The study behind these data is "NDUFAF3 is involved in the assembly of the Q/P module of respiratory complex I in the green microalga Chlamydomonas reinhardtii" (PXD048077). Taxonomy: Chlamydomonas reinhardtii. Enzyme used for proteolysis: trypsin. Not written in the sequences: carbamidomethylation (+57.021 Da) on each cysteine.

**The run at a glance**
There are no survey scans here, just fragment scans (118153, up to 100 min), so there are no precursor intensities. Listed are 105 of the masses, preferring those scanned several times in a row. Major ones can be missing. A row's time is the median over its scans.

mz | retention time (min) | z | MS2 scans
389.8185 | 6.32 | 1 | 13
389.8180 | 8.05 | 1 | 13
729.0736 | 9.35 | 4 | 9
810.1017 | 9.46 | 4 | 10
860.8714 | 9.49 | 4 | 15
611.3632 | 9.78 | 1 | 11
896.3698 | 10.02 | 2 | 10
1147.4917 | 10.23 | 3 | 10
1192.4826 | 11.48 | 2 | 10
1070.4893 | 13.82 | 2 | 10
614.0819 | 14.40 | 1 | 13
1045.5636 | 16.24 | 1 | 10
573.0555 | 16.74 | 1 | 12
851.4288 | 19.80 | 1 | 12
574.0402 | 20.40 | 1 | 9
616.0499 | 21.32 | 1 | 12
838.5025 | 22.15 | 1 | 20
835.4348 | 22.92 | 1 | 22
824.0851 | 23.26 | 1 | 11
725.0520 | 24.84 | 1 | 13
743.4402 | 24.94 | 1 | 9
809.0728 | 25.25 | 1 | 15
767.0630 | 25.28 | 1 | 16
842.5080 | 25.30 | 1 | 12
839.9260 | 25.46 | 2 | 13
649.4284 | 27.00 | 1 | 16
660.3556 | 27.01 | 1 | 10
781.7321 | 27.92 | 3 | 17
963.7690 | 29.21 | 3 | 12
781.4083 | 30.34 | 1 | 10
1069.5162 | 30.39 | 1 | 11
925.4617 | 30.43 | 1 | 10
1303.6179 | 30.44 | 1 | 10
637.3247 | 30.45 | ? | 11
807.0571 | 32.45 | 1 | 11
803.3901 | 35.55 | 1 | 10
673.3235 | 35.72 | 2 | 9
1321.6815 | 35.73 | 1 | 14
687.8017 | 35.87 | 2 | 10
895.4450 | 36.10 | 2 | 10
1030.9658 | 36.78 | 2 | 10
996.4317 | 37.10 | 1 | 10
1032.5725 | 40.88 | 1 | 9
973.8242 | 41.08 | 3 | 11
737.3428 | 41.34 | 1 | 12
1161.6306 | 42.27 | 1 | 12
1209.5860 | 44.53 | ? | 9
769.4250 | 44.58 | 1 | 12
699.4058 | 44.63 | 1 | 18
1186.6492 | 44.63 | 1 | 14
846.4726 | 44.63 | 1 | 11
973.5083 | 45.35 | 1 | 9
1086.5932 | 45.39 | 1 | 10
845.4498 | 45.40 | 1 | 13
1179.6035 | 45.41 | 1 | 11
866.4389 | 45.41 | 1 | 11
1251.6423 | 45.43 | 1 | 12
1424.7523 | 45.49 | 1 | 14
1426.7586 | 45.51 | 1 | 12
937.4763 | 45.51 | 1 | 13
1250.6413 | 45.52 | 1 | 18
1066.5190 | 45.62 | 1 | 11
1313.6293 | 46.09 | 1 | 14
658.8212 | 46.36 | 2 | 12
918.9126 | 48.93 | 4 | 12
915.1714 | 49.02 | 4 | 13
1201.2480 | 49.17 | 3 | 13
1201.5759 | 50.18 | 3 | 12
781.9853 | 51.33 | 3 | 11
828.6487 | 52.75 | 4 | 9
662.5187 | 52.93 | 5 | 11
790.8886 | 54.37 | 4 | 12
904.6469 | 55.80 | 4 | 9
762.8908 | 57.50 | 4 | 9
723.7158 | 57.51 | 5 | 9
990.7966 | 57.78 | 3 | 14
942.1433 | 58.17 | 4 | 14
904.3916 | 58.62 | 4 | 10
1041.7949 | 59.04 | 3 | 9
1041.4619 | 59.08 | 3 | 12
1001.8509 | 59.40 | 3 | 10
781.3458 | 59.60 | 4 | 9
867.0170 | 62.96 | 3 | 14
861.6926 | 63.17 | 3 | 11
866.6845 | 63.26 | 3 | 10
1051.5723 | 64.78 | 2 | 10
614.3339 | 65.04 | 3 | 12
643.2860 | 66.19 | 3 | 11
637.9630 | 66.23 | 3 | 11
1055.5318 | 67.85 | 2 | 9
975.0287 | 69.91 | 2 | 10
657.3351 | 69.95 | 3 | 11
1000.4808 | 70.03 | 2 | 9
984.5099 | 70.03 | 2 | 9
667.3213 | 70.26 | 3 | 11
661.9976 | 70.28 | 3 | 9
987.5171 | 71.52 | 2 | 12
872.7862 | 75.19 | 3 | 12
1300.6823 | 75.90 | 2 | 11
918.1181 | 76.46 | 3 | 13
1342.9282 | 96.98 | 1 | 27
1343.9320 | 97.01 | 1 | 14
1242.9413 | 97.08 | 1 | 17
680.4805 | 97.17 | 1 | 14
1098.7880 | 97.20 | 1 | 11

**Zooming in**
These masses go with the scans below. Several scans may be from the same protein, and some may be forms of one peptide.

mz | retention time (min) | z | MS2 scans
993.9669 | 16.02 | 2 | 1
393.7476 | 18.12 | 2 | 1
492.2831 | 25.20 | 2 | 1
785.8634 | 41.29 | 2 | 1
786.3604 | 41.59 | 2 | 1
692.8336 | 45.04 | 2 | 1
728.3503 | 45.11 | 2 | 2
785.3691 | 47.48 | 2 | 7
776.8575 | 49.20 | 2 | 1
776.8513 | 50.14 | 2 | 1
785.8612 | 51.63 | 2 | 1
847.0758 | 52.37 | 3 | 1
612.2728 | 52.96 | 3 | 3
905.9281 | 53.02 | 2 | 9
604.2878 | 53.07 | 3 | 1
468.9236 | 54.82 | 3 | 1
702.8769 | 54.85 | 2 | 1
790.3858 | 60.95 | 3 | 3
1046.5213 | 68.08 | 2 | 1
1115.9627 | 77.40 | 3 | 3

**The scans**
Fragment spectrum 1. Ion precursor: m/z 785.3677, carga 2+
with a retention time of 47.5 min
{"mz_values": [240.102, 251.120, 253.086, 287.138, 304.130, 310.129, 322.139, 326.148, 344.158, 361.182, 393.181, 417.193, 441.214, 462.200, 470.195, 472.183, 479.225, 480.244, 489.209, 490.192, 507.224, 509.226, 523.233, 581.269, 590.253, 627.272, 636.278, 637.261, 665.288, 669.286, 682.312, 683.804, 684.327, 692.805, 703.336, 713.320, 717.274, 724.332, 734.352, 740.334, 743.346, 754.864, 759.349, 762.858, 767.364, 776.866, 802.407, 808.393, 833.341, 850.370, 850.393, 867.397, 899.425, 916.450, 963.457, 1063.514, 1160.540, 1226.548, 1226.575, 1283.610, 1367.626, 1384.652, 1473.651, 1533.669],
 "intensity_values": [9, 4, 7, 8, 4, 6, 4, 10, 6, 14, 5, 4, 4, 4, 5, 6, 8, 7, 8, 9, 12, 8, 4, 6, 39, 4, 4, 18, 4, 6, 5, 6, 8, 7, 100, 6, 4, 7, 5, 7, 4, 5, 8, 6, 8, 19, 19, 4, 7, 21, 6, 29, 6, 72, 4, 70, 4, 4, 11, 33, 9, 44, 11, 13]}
Peptide call: NATGYFNVLNDEGR
How sure: 99%
Protein: NADH dehydrogenase [ubiquinone] 1 alpha subcomplex assembly factor 3 (CHLRE_12g496800v5, A0A2K3D3H9)
Fragment matches: 361.182 -> y(3) +EGR; 590.253 -> y(5) +ND; 703.336 -> y(6) +L; 802.407 -> y(7) +V; 916.450 -> y(8) +N; 1063.514 -> y(9) +F; 1226.575 -> y(10) +Y; 1283.610 -> y(11) +G; 1384.652 -> y(12) +T; 287.138 -> b(3) +NAT; 344.158 -> b(4) +G; 507.224 -> b(5) +Y; 867.397 -> b(8) +FNV; 899.425 -> y(8)-NH3; 1367.626 -> y(12)-NH3; 684.327 -> y(12)-NH3²⁺; 326.148 -> b(4)-H2O; 489.209 -> b(5)-H2O; 490.192 -> b(5)-NH3; 636.278 -> b(6)-H2O; 637.261 -> b(6)-NH3; 850.370 -> b(8)-NH3; 963.457 -> b(9)-NH3; 479.225 -> a(5); 776.866 -> prec-NH3²⁺; 304.130 -> int. TGY-H2O; 322.139 -> int. TGY

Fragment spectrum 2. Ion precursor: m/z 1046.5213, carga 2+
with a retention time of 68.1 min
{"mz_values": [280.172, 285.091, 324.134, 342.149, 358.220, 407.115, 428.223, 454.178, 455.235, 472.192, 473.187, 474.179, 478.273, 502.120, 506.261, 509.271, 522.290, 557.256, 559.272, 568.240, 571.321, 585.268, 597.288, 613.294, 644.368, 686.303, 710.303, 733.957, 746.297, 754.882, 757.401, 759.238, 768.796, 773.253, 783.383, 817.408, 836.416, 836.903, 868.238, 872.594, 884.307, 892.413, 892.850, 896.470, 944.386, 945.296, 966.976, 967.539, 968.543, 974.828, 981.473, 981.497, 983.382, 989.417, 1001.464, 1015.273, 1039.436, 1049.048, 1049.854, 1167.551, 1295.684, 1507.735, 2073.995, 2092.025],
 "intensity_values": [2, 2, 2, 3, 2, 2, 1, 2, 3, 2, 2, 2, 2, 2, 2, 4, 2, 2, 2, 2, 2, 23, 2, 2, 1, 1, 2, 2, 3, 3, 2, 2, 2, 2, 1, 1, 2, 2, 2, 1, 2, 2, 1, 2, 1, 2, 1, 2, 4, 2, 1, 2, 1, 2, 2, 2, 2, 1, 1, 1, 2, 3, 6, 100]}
Peptide call: MPENLPDAQEPLWDRAPL
How sure: 80%
Protein: NADH dehydrogenase [ubiquinone] 1 alpha subcomplex assembly factor 3 (CHLRE_12g496800v5, A0A2K3D3H9), if the peptide is right
Fragment matches: 571.321 -> y(5); 757.401 -> y(6) +W; 967.539 -> y(8) +PL; 1295.684 -> y(11) +AQE; 1507.735 -> y(13) +PD; 472.192 -> b(4); 585.268 -> b(5) +L; 454.178 -> b(4)-H2O; 568.240 -> b(5)-NH3; 2092.025 -> prec

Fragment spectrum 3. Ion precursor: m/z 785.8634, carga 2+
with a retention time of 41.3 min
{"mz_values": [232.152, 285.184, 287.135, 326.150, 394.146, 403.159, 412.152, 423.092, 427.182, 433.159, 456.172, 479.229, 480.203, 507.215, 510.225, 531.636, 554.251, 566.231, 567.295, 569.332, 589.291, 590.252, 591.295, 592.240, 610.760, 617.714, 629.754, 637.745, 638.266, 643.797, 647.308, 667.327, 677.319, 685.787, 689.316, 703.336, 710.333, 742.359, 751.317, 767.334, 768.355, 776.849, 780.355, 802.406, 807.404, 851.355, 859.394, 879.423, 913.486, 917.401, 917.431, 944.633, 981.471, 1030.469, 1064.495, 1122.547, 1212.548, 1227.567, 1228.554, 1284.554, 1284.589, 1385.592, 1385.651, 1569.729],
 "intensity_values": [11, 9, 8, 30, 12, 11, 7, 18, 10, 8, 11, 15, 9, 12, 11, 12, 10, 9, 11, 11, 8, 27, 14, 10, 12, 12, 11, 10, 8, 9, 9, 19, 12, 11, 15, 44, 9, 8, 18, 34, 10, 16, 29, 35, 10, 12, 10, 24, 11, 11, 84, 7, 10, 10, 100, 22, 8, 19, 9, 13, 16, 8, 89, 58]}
Compared with scan 1, the neutral mass is about 0.99 Da heavier. Recurring here: scan 1's b(3), b(5), y(5), y(6) and y(7). Shifted by that mass: scan 1's y(8) to 917.431, y(9) to 1064.495, y(10) to 1227.567, y(11) to 1284.589, y(12) to 1385.651.
Peptide call: NATGYFN[Deamidated]VLNDEGR
How sure: 99%
Protein: NADH dehydrogenase [ubiquinone] 1 alpha subcomplex assembly factor 3 (CHLRE_12g496800v5, A0A2K3D3H9)
Fragment matches: 590.252 -> y(5); 703.336 -> y(6) +L; 802.406 -> y(7) +V; 917.431 -> y(8) +N[Deamidated]; 1064.495 -> y(9) +F; 1227.567 -> y(10) +Y; 1284.589 -> y(11) +G; 1385.651 -> y(12) +T; 287.135 -> b(3) +NAT; 507.215 -> b(5) +GY; 981.471 -> b(9); 326.150 -> b(4)-H2O; 851.355 -> b(8)-NH3; 776.849 -> prec-H2O²⁺

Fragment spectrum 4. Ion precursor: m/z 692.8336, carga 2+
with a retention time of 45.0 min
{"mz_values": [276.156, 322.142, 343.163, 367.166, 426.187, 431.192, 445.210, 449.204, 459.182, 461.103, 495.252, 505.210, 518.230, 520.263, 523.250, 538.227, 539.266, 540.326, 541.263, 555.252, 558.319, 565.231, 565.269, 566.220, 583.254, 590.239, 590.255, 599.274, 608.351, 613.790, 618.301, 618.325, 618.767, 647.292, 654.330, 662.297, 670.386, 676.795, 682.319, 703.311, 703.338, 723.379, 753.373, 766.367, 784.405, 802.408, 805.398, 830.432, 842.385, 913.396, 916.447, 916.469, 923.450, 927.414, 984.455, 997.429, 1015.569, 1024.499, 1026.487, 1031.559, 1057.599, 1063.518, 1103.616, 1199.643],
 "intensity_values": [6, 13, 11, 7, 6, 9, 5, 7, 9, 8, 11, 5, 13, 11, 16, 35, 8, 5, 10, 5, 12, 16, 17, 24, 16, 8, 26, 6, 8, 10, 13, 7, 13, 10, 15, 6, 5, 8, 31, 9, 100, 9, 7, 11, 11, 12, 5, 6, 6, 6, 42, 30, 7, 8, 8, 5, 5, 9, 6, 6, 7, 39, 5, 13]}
Against scan 1, the neutral mass is about 185.07 Da lighter. Shared peaks include that scan's y(5), y(6), y(7), y(8) and y(9). Shifted by that mass: scan 1's b(8) to 682.319 (b(6) here).
Peptide call: TGYFNVLNDEGR
How sure: 99%
Protein: NADH dehydrogenase [ubiquinone] 1 alpha subcomplex assembly factor 3 (CHLRE_12g496800v5, A0A2K3D3H9)
Fragment matches: 590.255 -> y(5); 703.338 -> y(6) +L; 802.408 -> y(7) +V; 916.447 -> y(8) +N; 1063.518 -> y(9) +F; 613.790 -> y(10)²⁺ +Y; 322.142 -> b(3) +TGY; 583.254 -> b(5) +FN; 682.319 -> b(6) +V; 459.182 -> y(4)-NH3; 343.163 -> y(6)-H2O²⁺; 784.405 -> y(7)-H2O; 523.250 -> y(9)-H2O²⁺; 566.220 -> b(5)-NH3; 654.330 -> a(6)

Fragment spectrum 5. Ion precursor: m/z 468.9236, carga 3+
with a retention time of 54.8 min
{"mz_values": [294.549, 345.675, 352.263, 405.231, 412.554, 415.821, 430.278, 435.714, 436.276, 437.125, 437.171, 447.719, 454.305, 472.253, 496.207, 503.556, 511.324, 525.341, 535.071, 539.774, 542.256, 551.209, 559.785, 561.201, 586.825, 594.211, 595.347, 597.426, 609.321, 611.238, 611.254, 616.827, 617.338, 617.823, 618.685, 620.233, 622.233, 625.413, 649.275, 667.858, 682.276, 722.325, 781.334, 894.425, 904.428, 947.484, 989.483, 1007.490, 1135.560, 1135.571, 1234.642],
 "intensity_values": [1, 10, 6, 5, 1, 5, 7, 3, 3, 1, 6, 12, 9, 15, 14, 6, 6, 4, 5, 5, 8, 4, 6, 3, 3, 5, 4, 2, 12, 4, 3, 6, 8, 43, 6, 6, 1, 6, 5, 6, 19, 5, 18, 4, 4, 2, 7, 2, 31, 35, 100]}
Peptide call: AVVGALLVADPEAR + an aluminium ion in place of three protons (+23.958 Da) (site open)
How sure: 90%
Protein: NADH dehydrogenase [ubiquinone] 1 alpha subcomplex assembly factor 3 (CHLRE_12g496800v5, A0A2K3D3H9)
Fragment matches: 472.253 -> y(4); 611.238 -> y(5) +D[Cation:Al]; 682.276 -> y(6) +A; 781.334 -> y(7) +V; 894.425 -> y(8) +L; 447.719 -> y(8)²⁺; 539.774 -> y(10)²⁺ +AL; 1135.571 -> y(11) +G; 1234.642 -> y(12) +V; 617.823 -> y(12)²⁺; 511.324 -> b(6); 594.211 -> y(5)-NH3; 437.125 -> int. AD[Cation:Al]PE

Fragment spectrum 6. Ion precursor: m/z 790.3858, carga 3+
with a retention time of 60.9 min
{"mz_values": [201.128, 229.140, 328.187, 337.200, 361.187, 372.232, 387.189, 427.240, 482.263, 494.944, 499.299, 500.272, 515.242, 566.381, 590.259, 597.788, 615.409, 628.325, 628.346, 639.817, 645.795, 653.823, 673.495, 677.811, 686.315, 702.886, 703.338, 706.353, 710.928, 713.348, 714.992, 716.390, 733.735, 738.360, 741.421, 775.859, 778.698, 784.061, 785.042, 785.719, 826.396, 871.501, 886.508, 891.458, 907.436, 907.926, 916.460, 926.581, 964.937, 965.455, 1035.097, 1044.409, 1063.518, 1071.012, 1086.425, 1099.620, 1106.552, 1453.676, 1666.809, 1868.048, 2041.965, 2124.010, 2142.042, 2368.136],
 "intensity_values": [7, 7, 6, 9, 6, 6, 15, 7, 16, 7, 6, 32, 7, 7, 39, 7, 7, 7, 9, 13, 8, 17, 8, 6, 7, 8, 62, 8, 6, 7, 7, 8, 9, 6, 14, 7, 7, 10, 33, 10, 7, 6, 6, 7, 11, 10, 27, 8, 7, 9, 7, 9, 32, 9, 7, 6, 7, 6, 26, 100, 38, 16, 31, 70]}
Against scan 1, this peptide measures about 799.41 Da heavier. Shared peaks include scan 1's y(3), y(5), y(6), y(8) and y(9). Shifted by that mass: that scan's b(8) to 1666.809 (b(15) here).
Peptide call: VEVLDSRN[Deamidated]ATGYFNVLNDEGR
How sure: 80%
Protein: NADH dehydrogenase [ubiquinone] 1 alpha subcomplex assembly factor 3 (CHLRE_12g496800v5, A0A2K3D3H9), if the peptide is right
Fragment matches: 361.187 -> y(3) +EGR; 590.259 -> y(5) +ND; 703.338 -> y(6) +L; 916.460 -> y(8) +NV; 1063.518 -> y(9) +F; 907.436 -> y(16)²⁺; 964.937 -> y(17)²⁺ +D; 2041.965 -> y(18) +L; 1071.012 -> y(19)²⁺ +V; 328.187 -> b(3) +VEV; 653.823 -> b(12)²⁺; 1453.676 -> b(13) +F; 1666.809 -> b(15) +NV; 686.315 -> y(6)-NH3; 2124.010 -> y(19)-NH3; 775.859 -> b(14)-NH3²⁺

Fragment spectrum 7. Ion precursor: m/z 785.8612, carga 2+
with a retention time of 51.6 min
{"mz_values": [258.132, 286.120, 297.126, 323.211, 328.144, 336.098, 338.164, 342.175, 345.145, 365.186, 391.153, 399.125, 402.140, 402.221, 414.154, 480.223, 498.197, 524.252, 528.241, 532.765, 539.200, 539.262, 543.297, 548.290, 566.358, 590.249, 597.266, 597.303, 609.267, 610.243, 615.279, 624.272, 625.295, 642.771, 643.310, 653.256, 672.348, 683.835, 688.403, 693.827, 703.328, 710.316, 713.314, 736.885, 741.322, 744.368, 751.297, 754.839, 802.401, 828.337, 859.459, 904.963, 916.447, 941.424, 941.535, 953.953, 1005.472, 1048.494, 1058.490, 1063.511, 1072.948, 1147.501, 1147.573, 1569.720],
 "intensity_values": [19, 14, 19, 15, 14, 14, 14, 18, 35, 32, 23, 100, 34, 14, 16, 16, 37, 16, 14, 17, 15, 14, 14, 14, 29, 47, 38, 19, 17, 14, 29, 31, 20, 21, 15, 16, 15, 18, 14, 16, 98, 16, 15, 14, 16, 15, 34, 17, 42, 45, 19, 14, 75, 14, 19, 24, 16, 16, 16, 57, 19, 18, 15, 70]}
The same precursor as scan 3, but 10 min later. A modification may sit on another residue here, which would move the fragments between the two sites. Shared peaks include scan 3's y(5), y(6) and y(7).
Peptide call: N[Deamidated]ATGYFNVLNDEGR
How sure: 80%
Protein: NADH dehydrogenase [ubiquinone] 1 alpha subcomplex assembly factor 3 (CHLRE_12g496800v5, A0A2K3D3H9), if the peptide is right
Fragment matches: 590.249 -> y(5); 703.328 -> y(6) +L; 802.401 -> y(7) +V; 916.447 -> y(8) +N; 1063.511 -> y(9) +F; 345.145 -> b(4); 751.297 -> b(7)-H2O

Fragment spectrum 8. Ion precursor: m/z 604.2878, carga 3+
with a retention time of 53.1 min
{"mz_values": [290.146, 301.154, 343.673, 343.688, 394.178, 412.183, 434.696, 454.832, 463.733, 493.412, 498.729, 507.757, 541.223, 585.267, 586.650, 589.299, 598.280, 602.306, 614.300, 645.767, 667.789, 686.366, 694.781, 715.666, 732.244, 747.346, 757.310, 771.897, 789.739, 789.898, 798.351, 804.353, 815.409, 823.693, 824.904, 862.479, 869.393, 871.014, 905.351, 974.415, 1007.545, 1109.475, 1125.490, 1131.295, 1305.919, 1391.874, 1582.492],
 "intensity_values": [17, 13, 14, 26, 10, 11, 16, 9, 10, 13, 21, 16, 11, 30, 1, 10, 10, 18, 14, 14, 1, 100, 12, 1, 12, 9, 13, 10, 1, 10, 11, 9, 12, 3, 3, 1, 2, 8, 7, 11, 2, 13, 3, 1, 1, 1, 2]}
Peptide call: MPENLPDAQEPLWDR
How sure: 90%
Protein: NADH dehydrogenase [ubiquinone] 1 alpha subcomplex assembly factor 3 (CHLRE_12g496800v5, A0A2K3D3H9)
Fragment matches: 290.146 -> y(2) +DR; 686.366 -> y(5) +PLW; 343.688 -> y(5)²⁺; 815.409 -> y(6) +E; 507.757 -> y(8)²⁺ +AQ; 585.267 -> b(5); 1125.490 -> b(10); 598.280 -> prec-H2O³⁺; 412.183 -> int. PDAQ; 541.223 -> int. PDAQE

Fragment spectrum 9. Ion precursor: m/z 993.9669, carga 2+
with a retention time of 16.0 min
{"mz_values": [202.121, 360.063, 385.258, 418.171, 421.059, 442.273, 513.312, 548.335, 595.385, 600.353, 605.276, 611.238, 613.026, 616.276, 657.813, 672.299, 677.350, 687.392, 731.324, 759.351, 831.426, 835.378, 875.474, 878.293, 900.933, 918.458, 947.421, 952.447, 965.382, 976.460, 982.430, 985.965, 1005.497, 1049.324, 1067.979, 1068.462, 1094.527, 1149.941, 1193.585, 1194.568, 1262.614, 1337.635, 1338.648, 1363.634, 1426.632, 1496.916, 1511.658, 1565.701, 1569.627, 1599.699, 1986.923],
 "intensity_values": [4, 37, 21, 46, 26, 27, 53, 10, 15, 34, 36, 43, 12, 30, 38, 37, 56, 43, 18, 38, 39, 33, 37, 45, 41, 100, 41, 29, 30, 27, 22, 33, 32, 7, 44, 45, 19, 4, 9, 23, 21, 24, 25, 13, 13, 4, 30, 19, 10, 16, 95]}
Peptide call: STSLSSSGSTSSSGSSSAGPLR
How sure: 90%
Protein: Methylenetetrahydrofolate reductase (NAD(P)H) (CHLRE_16g676600v5, A0A2K3CVC3)
Fragment matches: 385.258 -> y(3) +PLR; 442.273 -> y(4) +G; 513.312 -> y(5) +A; 600.353 -> y(6) +S; 687.392 -> y(7) +S; 831.426 -> y(9) +GS; 918.458 -> y(10) +S; 1005.497 -> y(11) +S; 1193.585 -> y(13) +TS; 1337.635 -> y(15) +GS; 982.430 -> b(11); 1262.614 -> y(14)-H2O; 1986.923 -> prec; 1338.648 -> y(15) 13C

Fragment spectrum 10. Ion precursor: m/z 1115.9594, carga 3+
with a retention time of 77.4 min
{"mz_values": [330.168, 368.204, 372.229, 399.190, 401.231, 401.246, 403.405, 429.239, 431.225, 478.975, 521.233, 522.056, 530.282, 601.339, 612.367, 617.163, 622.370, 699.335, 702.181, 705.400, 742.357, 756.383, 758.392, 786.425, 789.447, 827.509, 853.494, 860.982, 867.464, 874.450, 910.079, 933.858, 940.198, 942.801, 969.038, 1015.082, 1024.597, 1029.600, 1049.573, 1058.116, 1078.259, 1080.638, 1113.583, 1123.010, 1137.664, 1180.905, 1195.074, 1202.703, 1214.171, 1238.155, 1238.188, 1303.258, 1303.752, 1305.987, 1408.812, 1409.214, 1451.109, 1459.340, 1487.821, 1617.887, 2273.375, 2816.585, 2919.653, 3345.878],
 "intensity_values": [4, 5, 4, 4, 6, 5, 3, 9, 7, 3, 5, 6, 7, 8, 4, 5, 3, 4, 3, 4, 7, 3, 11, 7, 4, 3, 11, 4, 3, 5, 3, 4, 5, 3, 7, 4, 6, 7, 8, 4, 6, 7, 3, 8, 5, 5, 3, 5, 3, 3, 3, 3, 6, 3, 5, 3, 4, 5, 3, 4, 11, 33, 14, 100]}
Peptide call: ISEVTPDSLMLLEVLKPAPEVLVLGTGATPQK
How sure: 90%
Protein: NADH dehydrogenase [ubiquinone] 1 alpha subcomplex assembly factor 3 (CHLRE_12g496800v5, A0A2K3D3H9)
Fragment matches: 372.229 -> y(3) +PQK; 601.339 -> y(6) +GAT; 705.400 -> y(14)²⁺; 789.447 -> y(16)²⁺ +PA; 853.494 -> y(17)²⁺ +K; 1080.638 -> y(21)²⁺; 2273.375 -> y(22) +L; 1202.703 -> y(23)²⁺ +M; 2816.585 -> y(27); 1408.812 -> y(27)²⁺; 1459.340 -> y(28)²⁺ +T; 1078.259 -> y(31)³⁺ +SEV; 330.168 -> b(3) +ISE; 429.239 -> b(4) +V; 530.282 -> b(5) +T; 742.357 -> b(7) +PD; 969.038 -> b(18)²⁺; 1487.821 -> b(29)²⁺; 1015.082 -> y(20)-H2O²⁺; 3345.878 -> prec

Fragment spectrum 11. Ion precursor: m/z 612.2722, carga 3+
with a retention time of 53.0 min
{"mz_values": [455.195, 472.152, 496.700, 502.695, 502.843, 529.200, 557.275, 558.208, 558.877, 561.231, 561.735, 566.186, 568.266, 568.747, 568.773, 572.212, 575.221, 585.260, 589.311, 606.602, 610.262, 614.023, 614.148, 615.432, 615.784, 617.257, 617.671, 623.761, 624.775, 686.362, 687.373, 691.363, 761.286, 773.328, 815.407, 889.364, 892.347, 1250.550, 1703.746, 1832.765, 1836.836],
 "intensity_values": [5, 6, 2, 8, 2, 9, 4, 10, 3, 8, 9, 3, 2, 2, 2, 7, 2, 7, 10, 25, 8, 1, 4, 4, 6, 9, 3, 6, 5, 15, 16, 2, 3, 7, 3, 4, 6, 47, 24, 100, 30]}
Peptide call: MPENLPDAQEPLWDR with an aluminium ion in place of three protons (+23.958 Da); the site is not settled
How sure: 40%
Protein: NADH dehydrogenase [ubiquinone] 1 alpha subcomplex assembly factor 3 (CHLRE_12g496800v5, A0A2K3D3H9), if the peptide is right
Fragment matches: 589.311 -> y(4); 686.362 -> y(5) +P; 815.407 -> y(6) +E; 1250.550 -> y(10); 1703.746 -> y(14); 892.347 -> b(8); 617.257 -> y(10)-NH3²⁺; 606.602 -> prec-NH3³⁺

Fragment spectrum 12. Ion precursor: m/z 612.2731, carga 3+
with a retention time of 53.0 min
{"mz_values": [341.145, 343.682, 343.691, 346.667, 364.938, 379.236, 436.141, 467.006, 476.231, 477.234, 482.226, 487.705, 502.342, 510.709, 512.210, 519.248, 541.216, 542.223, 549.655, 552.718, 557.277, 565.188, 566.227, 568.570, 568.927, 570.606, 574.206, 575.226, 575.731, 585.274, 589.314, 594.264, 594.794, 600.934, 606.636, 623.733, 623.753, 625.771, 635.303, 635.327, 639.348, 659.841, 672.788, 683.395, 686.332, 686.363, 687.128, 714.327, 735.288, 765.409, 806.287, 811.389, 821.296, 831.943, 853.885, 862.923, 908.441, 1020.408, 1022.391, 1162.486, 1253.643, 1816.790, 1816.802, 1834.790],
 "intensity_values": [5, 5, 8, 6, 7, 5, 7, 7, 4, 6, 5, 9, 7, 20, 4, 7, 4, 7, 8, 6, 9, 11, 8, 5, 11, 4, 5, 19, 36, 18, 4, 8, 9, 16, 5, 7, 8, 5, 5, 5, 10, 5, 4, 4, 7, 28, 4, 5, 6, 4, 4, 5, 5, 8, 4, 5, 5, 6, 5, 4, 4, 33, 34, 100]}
Peptide call: MPENLPDAQEPLWDR + an aluminium ion in place of three protons (+23.958 Da) (site open)
How sure: 40%
Protein: NADH dehydrogenase [ubiquinone] 1 alpha subcomplex assembly factor 3 (CHLRE_12g496800v5, A0A2K3D3H9), if the peptide is right
Fragment matches: 476.231 -> y(3) +WDR; 589.314 -> y(4) +L; 686.363 -> y(5) +P; 343.682 -> y(5)²⁺; 625.771 -> y(10)²⁺; 585.274 -> b(5); 821.296 -> b(7) +PD[Cation:Al]; 1020.408 -> b(9) +AQ; 557.277 -> a(5)

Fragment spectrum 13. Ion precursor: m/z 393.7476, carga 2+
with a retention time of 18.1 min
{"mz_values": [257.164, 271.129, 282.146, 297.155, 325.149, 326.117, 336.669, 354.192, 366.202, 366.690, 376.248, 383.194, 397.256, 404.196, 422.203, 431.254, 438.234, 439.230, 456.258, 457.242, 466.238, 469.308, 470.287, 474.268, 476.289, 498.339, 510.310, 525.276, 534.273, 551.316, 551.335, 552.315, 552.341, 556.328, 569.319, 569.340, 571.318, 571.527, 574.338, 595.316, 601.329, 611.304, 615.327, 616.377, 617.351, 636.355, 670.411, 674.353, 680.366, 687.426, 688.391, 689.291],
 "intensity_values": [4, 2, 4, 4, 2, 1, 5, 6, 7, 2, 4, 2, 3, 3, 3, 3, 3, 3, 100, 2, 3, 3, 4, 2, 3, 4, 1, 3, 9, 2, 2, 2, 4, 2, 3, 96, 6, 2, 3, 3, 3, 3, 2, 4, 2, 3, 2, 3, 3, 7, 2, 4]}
Peptide call: no peptide assigned

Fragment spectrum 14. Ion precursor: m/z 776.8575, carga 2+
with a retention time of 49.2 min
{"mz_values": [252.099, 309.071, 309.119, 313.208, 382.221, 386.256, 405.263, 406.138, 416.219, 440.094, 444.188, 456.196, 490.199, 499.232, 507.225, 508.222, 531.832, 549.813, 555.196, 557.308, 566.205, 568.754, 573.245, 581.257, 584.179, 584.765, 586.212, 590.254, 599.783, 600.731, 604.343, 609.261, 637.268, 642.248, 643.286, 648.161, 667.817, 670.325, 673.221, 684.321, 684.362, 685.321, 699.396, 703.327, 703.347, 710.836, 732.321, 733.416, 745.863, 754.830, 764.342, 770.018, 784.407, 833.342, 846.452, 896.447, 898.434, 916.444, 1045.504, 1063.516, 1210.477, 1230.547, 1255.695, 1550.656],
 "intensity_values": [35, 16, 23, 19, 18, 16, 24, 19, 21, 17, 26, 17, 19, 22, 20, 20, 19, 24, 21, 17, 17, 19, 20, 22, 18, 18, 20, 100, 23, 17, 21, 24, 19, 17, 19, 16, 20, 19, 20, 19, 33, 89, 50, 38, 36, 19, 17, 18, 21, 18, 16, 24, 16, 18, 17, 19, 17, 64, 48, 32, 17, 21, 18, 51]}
Peptide call: N[Ammonia-loss]ATGYFNVLNDEGR
How sure: 35%
Protein: NADH dehydrogenase [ubiquinone] 1 alpha subcomplex assembly factor 3 (CHLRE_12g496800v5, A0A2K3D3H9), if the peptide is right
Fragment matches: 590.254 -> y(5); 703.327 -> y(6) +L; 916.444 -> y(8) +NV; 1063.516 -> y(9) +F; 490.199 -> b(5); 637.268 -> b(6) +F; 685.321 -> y(6)-H2O; 784.407 -> y(7)-H2O; 898.434 -> y(8)-H2O; 1045.504 -> y(9)-H2O; 684.321 -> y(12)-NH3²⁺; 252.099 -> b(3)-H2O; 309.119 -> b(4)-H2O; 833.342 -> b(8)-NH3

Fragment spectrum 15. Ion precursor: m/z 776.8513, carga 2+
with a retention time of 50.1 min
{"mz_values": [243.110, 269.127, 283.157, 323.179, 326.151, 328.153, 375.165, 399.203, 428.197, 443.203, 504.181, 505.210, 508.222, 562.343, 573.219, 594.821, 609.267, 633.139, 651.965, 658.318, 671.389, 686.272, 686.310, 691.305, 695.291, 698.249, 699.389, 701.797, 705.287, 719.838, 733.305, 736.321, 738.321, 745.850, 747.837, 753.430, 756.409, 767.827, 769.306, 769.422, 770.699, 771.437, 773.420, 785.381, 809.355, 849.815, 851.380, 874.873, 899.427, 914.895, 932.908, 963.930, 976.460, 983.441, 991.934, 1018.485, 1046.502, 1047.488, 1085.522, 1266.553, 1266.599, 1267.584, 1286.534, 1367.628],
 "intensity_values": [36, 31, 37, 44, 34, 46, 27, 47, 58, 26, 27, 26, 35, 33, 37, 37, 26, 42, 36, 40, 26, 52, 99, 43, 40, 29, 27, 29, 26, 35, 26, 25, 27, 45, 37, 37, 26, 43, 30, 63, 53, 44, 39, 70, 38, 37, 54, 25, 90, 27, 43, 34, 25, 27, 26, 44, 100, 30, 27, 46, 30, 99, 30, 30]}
Against scan 1, the neutral mass is about 17.03 Da lighter. Moved by the same mass: that scan's y(5) to 573.219, y(6) to 686.310, y(7) to 785.381, y(8) to 899.427, y(9) to 1046.502.
Peptide call: NATGYFNVLN[Ammonia-loss]DEGR
How sure: 70%
Protein: NADH dehydrogenase [ubiquinone] 1 alpha subcomplex assembly factor 3 (CHLRE_12g496800v5, A0A2K3D3H9), if the peptide is right
Fragment matches: 573.219 -> y(5); 686.310 -> y(6) +L; 785.381 -> y(7) +V; 899.427 -> y(8) +N; 1046.502 -> y(9) +F; 1266.553 -> y(11) +GY; 1367.628 -> y(12) +T; 719.838 -> y(13)²⁺ +A; 269.127 -> b(3)-H2O; 326.151 -> b(4)-H2O

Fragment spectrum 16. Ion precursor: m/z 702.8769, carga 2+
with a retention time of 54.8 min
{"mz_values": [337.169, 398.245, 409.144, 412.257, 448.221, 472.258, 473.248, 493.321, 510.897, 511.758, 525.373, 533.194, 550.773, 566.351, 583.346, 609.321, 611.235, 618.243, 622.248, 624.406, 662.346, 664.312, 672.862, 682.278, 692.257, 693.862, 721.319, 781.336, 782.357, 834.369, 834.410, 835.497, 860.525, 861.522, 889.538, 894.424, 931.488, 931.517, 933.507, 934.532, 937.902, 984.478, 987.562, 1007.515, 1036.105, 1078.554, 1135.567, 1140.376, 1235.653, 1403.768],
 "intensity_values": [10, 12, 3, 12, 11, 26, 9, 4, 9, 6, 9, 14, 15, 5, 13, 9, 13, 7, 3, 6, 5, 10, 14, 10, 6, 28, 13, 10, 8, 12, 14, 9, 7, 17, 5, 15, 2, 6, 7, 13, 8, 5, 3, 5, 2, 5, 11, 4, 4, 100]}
The same neutral mass as scan 5, at another charge and at about the same time. Shared peaks include that scan's y(4), y(5), y(6), y(7), y(8) and y(11).
Peptide call: AVVGALLVADPEAR, carrying an aluminium ion in place of three protons (+23.958 Da) at an undetermined site
How sure: 90%
Protein: NADH dehydrogenase [ubiquinone] 1 alpha subcomplex assembly factor 3 (CHLRE_12g496800v5, A0A2K3D3H9)
Fragment matches: 472.258 -> y(4); 611.235 -> y(5) +D[Cation:Al]; 682.278 -> y(6) +A; 781.336 -> y(7) +V; 894.424 -> y(8) +L; 1007.515 -> y(9) +L; 1078.554 -> y(10) +A; 1135.567 -> y(11) +G; 398.245 -> b(5); 624.406 -> b(7) +LL; 933.507 -> b(10) +VAD[Cation:Al]; 609.321 -> y(12)-NH3²⁺; 493.321 -> b(6)-H2O; 693.862 -> prec-H2O²⁺

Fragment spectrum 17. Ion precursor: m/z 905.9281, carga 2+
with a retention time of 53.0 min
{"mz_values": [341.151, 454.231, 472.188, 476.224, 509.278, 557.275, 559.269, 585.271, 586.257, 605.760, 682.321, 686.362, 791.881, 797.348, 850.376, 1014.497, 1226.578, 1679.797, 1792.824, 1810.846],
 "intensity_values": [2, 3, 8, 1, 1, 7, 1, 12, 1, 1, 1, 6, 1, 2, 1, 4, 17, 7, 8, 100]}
Peptide call: MPENLPDAQEPLWDR
How sure: 99%
Protein: NADH dehydrogenase [ubiquinone] 1 alpha subcomplex assembly factor 3 (CHLRE_12g496800v5, A0A2K3D3H9)
Fragment matches: 476.224 -> y(3) +WDR; 686.362 -> y(5) +PL; 1014.497 -> y(8) +AQE; 1226.578 -> y(10) +PD; 791.881 -> y(13)²⁺ +ENL; 1679.797 -> y(14) +P; 472.188 -> b(4); 585.271 -> b(5) +L; 682.321 -> b(6) +P; 797.348 -> b(7) +D; 850.376 -> b(8)-H2O; 557.275 -> a(5); 1810.846 -> prec; 454.231 -> int. PENL

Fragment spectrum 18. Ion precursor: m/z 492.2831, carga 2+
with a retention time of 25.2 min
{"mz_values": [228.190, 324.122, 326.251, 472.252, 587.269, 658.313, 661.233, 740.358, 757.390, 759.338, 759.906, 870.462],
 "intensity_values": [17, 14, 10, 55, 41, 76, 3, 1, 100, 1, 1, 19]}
Peptide call: LLVADPEAR
How sure: 99%
Protein: NADH dehydrogenase [ubiquinone] 1 alpha subcomplex assembly factor 3 (CHLRE_12g496800v5, A0A2K3D3H9)
Fragment matches: 472.252 -> y(4); 587.269 -> y(5) +D; 658.313 -> y(6) +A; 757.390 -> y(7) +V; 870.462 -> y(8) +L; 740.358 -> y(7)-NH3

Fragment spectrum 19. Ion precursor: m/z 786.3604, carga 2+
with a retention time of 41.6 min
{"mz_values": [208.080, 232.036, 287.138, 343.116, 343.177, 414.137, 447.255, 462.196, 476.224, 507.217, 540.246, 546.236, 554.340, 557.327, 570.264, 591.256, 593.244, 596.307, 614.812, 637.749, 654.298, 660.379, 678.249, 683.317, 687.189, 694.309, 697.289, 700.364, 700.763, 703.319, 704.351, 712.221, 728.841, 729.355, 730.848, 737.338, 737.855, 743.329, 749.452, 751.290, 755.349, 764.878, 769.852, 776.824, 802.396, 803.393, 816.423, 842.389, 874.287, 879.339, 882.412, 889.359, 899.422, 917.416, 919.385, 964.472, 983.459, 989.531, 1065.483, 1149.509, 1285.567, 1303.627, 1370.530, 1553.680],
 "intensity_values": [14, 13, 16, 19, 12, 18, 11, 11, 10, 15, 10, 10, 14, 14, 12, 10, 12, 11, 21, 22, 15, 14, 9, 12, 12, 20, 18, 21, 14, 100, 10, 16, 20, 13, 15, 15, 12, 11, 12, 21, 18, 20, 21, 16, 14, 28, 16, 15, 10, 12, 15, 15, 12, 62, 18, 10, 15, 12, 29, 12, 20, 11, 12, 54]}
Peptide call: no peptide assigned

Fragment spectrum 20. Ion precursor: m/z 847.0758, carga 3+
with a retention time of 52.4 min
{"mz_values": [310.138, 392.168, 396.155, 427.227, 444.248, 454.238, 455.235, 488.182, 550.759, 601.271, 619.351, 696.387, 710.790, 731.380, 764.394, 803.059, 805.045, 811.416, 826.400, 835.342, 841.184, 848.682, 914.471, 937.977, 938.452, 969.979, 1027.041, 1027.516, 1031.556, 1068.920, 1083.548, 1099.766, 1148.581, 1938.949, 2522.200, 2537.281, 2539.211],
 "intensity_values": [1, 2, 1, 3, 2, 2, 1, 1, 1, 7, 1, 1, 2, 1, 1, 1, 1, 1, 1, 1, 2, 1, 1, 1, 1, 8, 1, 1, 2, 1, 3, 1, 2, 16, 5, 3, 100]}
Peptide call: M[Oxidation]PENLPDAQEPLWDRAPLM[Oxidation]QR
How sure: 90%
Protein: NADH dehydrogenase [ubiquinone] 1 alpha subcomplex assembly factor 3 (CHLRE_12g496800v5, A0A2K3D3H9)
Fragment matches: 731.380 -> y(6); 444.248 -> y(7)²⁺ +R; 764.394 -> y(12)²⁺; 1938.949 -> y(16); 969.979 -> y(16)²⁺; 1083.548 -> y(18)²⁺ +NL; 488.182 -> b(4); 601.271 -> b(5) +L; 937.977 -> y(16)-CH4SO²⁺; 310.138 -> b(3)-CH4SO; 2539.211 -> prec

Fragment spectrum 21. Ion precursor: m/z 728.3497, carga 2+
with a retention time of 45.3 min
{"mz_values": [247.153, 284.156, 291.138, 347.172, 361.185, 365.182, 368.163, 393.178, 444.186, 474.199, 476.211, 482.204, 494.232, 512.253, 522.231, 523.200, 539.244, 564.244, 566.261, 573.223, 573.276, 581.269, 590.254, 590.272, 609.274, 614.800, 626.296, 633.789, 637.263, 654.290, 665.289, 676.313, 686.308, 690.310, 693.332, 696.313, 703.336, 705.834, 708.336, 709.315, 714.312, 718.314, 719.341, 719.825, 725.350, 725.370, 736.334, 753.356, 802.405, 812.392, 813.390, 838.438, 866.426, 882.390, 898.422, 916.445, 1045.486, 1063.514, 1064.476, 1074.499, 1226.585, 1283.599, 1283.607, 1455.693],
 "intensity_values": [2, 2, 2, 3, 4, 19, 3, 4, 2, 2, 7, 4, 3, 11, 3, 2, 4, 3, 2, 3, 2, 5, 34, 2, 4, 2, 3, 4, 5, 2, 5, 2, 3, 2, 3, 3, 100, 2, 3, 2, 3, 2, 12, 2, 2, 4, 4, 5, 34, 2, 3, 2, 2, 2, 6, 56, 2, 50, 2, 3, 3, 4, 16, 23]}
Against scan 4, this peptide measures about 71.03 Da heavier. Shared peaks include that scan's y(5), y(6), y(7), y(8) and y(9). Shifted by that mass: that scan's b(3) to 393.178 (b(4) here), b(5) to 654.290 (b(6) here), b(6) to 753.356 (b(7) here).
Peptide call: ATGYFNVLNDEGR
How sure: 99%
Protein: NADH dehydrogenase [ubiquinone] 1 alpha subcomplex assembly factor 3 (CHLRE_12g496800v5, A0A2K3D3H9)
Fragment matches: 361.185 -> y(3) +EGR; 476.211 -> y(4) +D; 590.254 -> y(5) +N; 703.336 -> y(6) +L; 802.405 -> y(7) +V; 916.445 -> y(8) +N; 1063.514 -> y(9) +F; 1226.585 -> y(10) +Y; 1283.599 -> y(11) +G; 393.178 -> b(4); 654.290 -> b(6) +FN; 753.356 -> b(7) +V; 866.426 -> b(8) +L; 573.223 -> y(5)-NH3; 686.308 -> y(6)-NH3; 898.422 -> y(8)-H2O; 633.789 -> y(11)-NH3²⁺; 522.231 -> b(5)-H2O; 637.263 -> b(6)-NH3; 736.334 -> b(7)-NH3; 365.182 -> a(4); 626.296 -> a(6); 719.341 -> prec-H2O²⁺; 719.825 -> prec-NH3²⁺; 1455.693 -> prec; 368.163 -> int. GYF; 482.204 -> int. GYFN

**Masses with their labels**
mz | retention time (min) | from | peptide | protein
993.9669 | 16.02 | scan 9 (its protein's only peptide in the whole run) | STSLSSSGSTSSSGSSSAGPLR | Methylenetetrahydrofolate reductase (NAD(P)H) (A0A2K3CVC3) (rests on one peptide)
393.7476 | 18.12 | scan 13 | not assigned | -
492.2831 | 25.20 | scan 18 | LLVADPEAR | NADH dehydrogenase [ubiquinone] 1 alpha subcomplex assembly factor 3 (A0A2K3D3H9)
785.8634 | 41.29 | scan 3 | NATGYFN[Deamidated]VLNDEGR | NADH dehydrogenase [ubiquinone] 1 alpha subcomplex assembly factor 3 (A0A2K3D3H9)
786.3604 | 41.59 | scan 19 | not assigned | -
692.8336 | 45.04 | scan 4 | TGYFNVLNDEGR | NADH dehydrogenase [ubiquinone] 1 alpha subcomplex assembly factor 3 (A0A2K3D3H9)
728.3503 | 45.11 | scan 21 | ATGYFNVLNDEGR | NADH dehydrogenase [ubiquinone] 1 alpha subcomplex assembly factor 3 (A0A2K3D3H9)
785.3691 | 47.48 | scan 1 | NATGYFNVLNDEGR | NADH dehydrogenase [ubiquinone] 1 alpha subcomplex assembly factor 3 (A0A2K3D3H9)
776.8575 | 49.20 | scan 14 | N[Ammonia-loss]ATGYFNVLNDEGR (only a guess) | NADH dehydrogenase [ubiquinone] 1 alpha subcomplex assembly factor 3 (A0A2K3D3H9), if the peptide is right
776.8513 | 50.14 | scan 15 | NATGYFNVLN[Ammonia-loss]DEGR (uncertain) | NADH dehydrogenase [ubiquinone] 1 alpha subcomplex assembly factor 3 (A0A2K3D3H9), if the peptide is right
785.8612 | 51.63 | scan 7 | N[Deamidated]ATGYFNVLNDEGR (uncertain) | NADH dehydrogenase [ubiquinone] 1 alpha subcomplex assembly factor 3 (A0A2K3D3H9), if the peptide is right
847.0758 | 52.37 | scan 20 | M[Oxidation]PENLPDAQEPLWDRAPLM[Oxidation]QR | NADH dehydrogenase [ubiquinone] 1 alpha subcomplex assembly factor 3 (A0A2K3D3H9)
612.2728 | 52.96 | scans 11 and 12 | MPENLPDAQEPLWDR and an aluminium ion in place of three protons (+23.958 Da), position not fixed by the fragments (only a guess) | NADH dehydrogenase [ubiquinone] 1 alpha subcomplex assembly factor 3 (A0A2K3D3H9), if the peptide is right
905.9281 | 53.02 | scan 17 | MPENLPDAQEPLWDR | NADH dehydrogenase [ubiquinone] 1 alpha subcomplex assembly factor 3 (A0A2K3D3H9)
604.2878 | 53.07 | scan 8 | MPENLPDAQEPLWDR | NADH dehydrogenase [ubiquinone] 1 alpha subcomplex assembly factor 3 (A0A2K3D3H9)
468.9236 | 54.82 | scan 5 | AVVGALLVADPEAR with an aluminium ion in place of three protons (+23.958 Da); the site is not settled | NADH dehydrogenase [ubiquinone] 1 alpha subcomplex assembly factor 3 (A0A2K3D3H9)
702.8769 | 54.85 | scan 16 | AVVGALLVADPEAR and an aluminium ion in place of three protons (+23.958 Da), position not fixed by the fragments | NADH dehydrogenase [ubiquinone] 1 alpha subcomplex assembly factor 3 (A0A2K3D3H9)
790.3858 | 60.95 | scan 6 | VEVLDSRN[Deamidated]ATGYFNVLNDEGR (uncertain) | NADH dehydrogenase [ubiquinone] 1 alpha subcomplex assembly factor 3 (A0A2K3D3H9), if the peptide is right
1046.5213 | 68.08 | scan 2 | MPENLPDAQEPLWDRAPL (uncertain) | NADH dehydrogenase [ubiquinone] 1 alpha subcomplex assembly factor 3 (A0A2K3D3H9), if the peptide is right
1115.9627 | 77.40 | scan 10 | ISEVTPDSLMLLEVLKPAPEVLVLGTGATPQK | NADH dehydrogenase [ubiquinone] 1 alpha subcomplex assembly factor 3 (A0A2K3D3H9)

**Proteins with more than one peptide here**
- Scans 1, 3, 4, 5, 8, 10, 16, 17, 18, 20 and 21: 8 peptides of NADH dehydrogenase [ubiquinone] 1 alpha subcomplex assembly factor 3 (CHLRE_12g496800v5, A0A2K3D3H9). These scans cover residues 38-69 and 92-140 of its 144 residues. Scans 2, 6, 7, 11, 12, 14 and 15 may belong here too.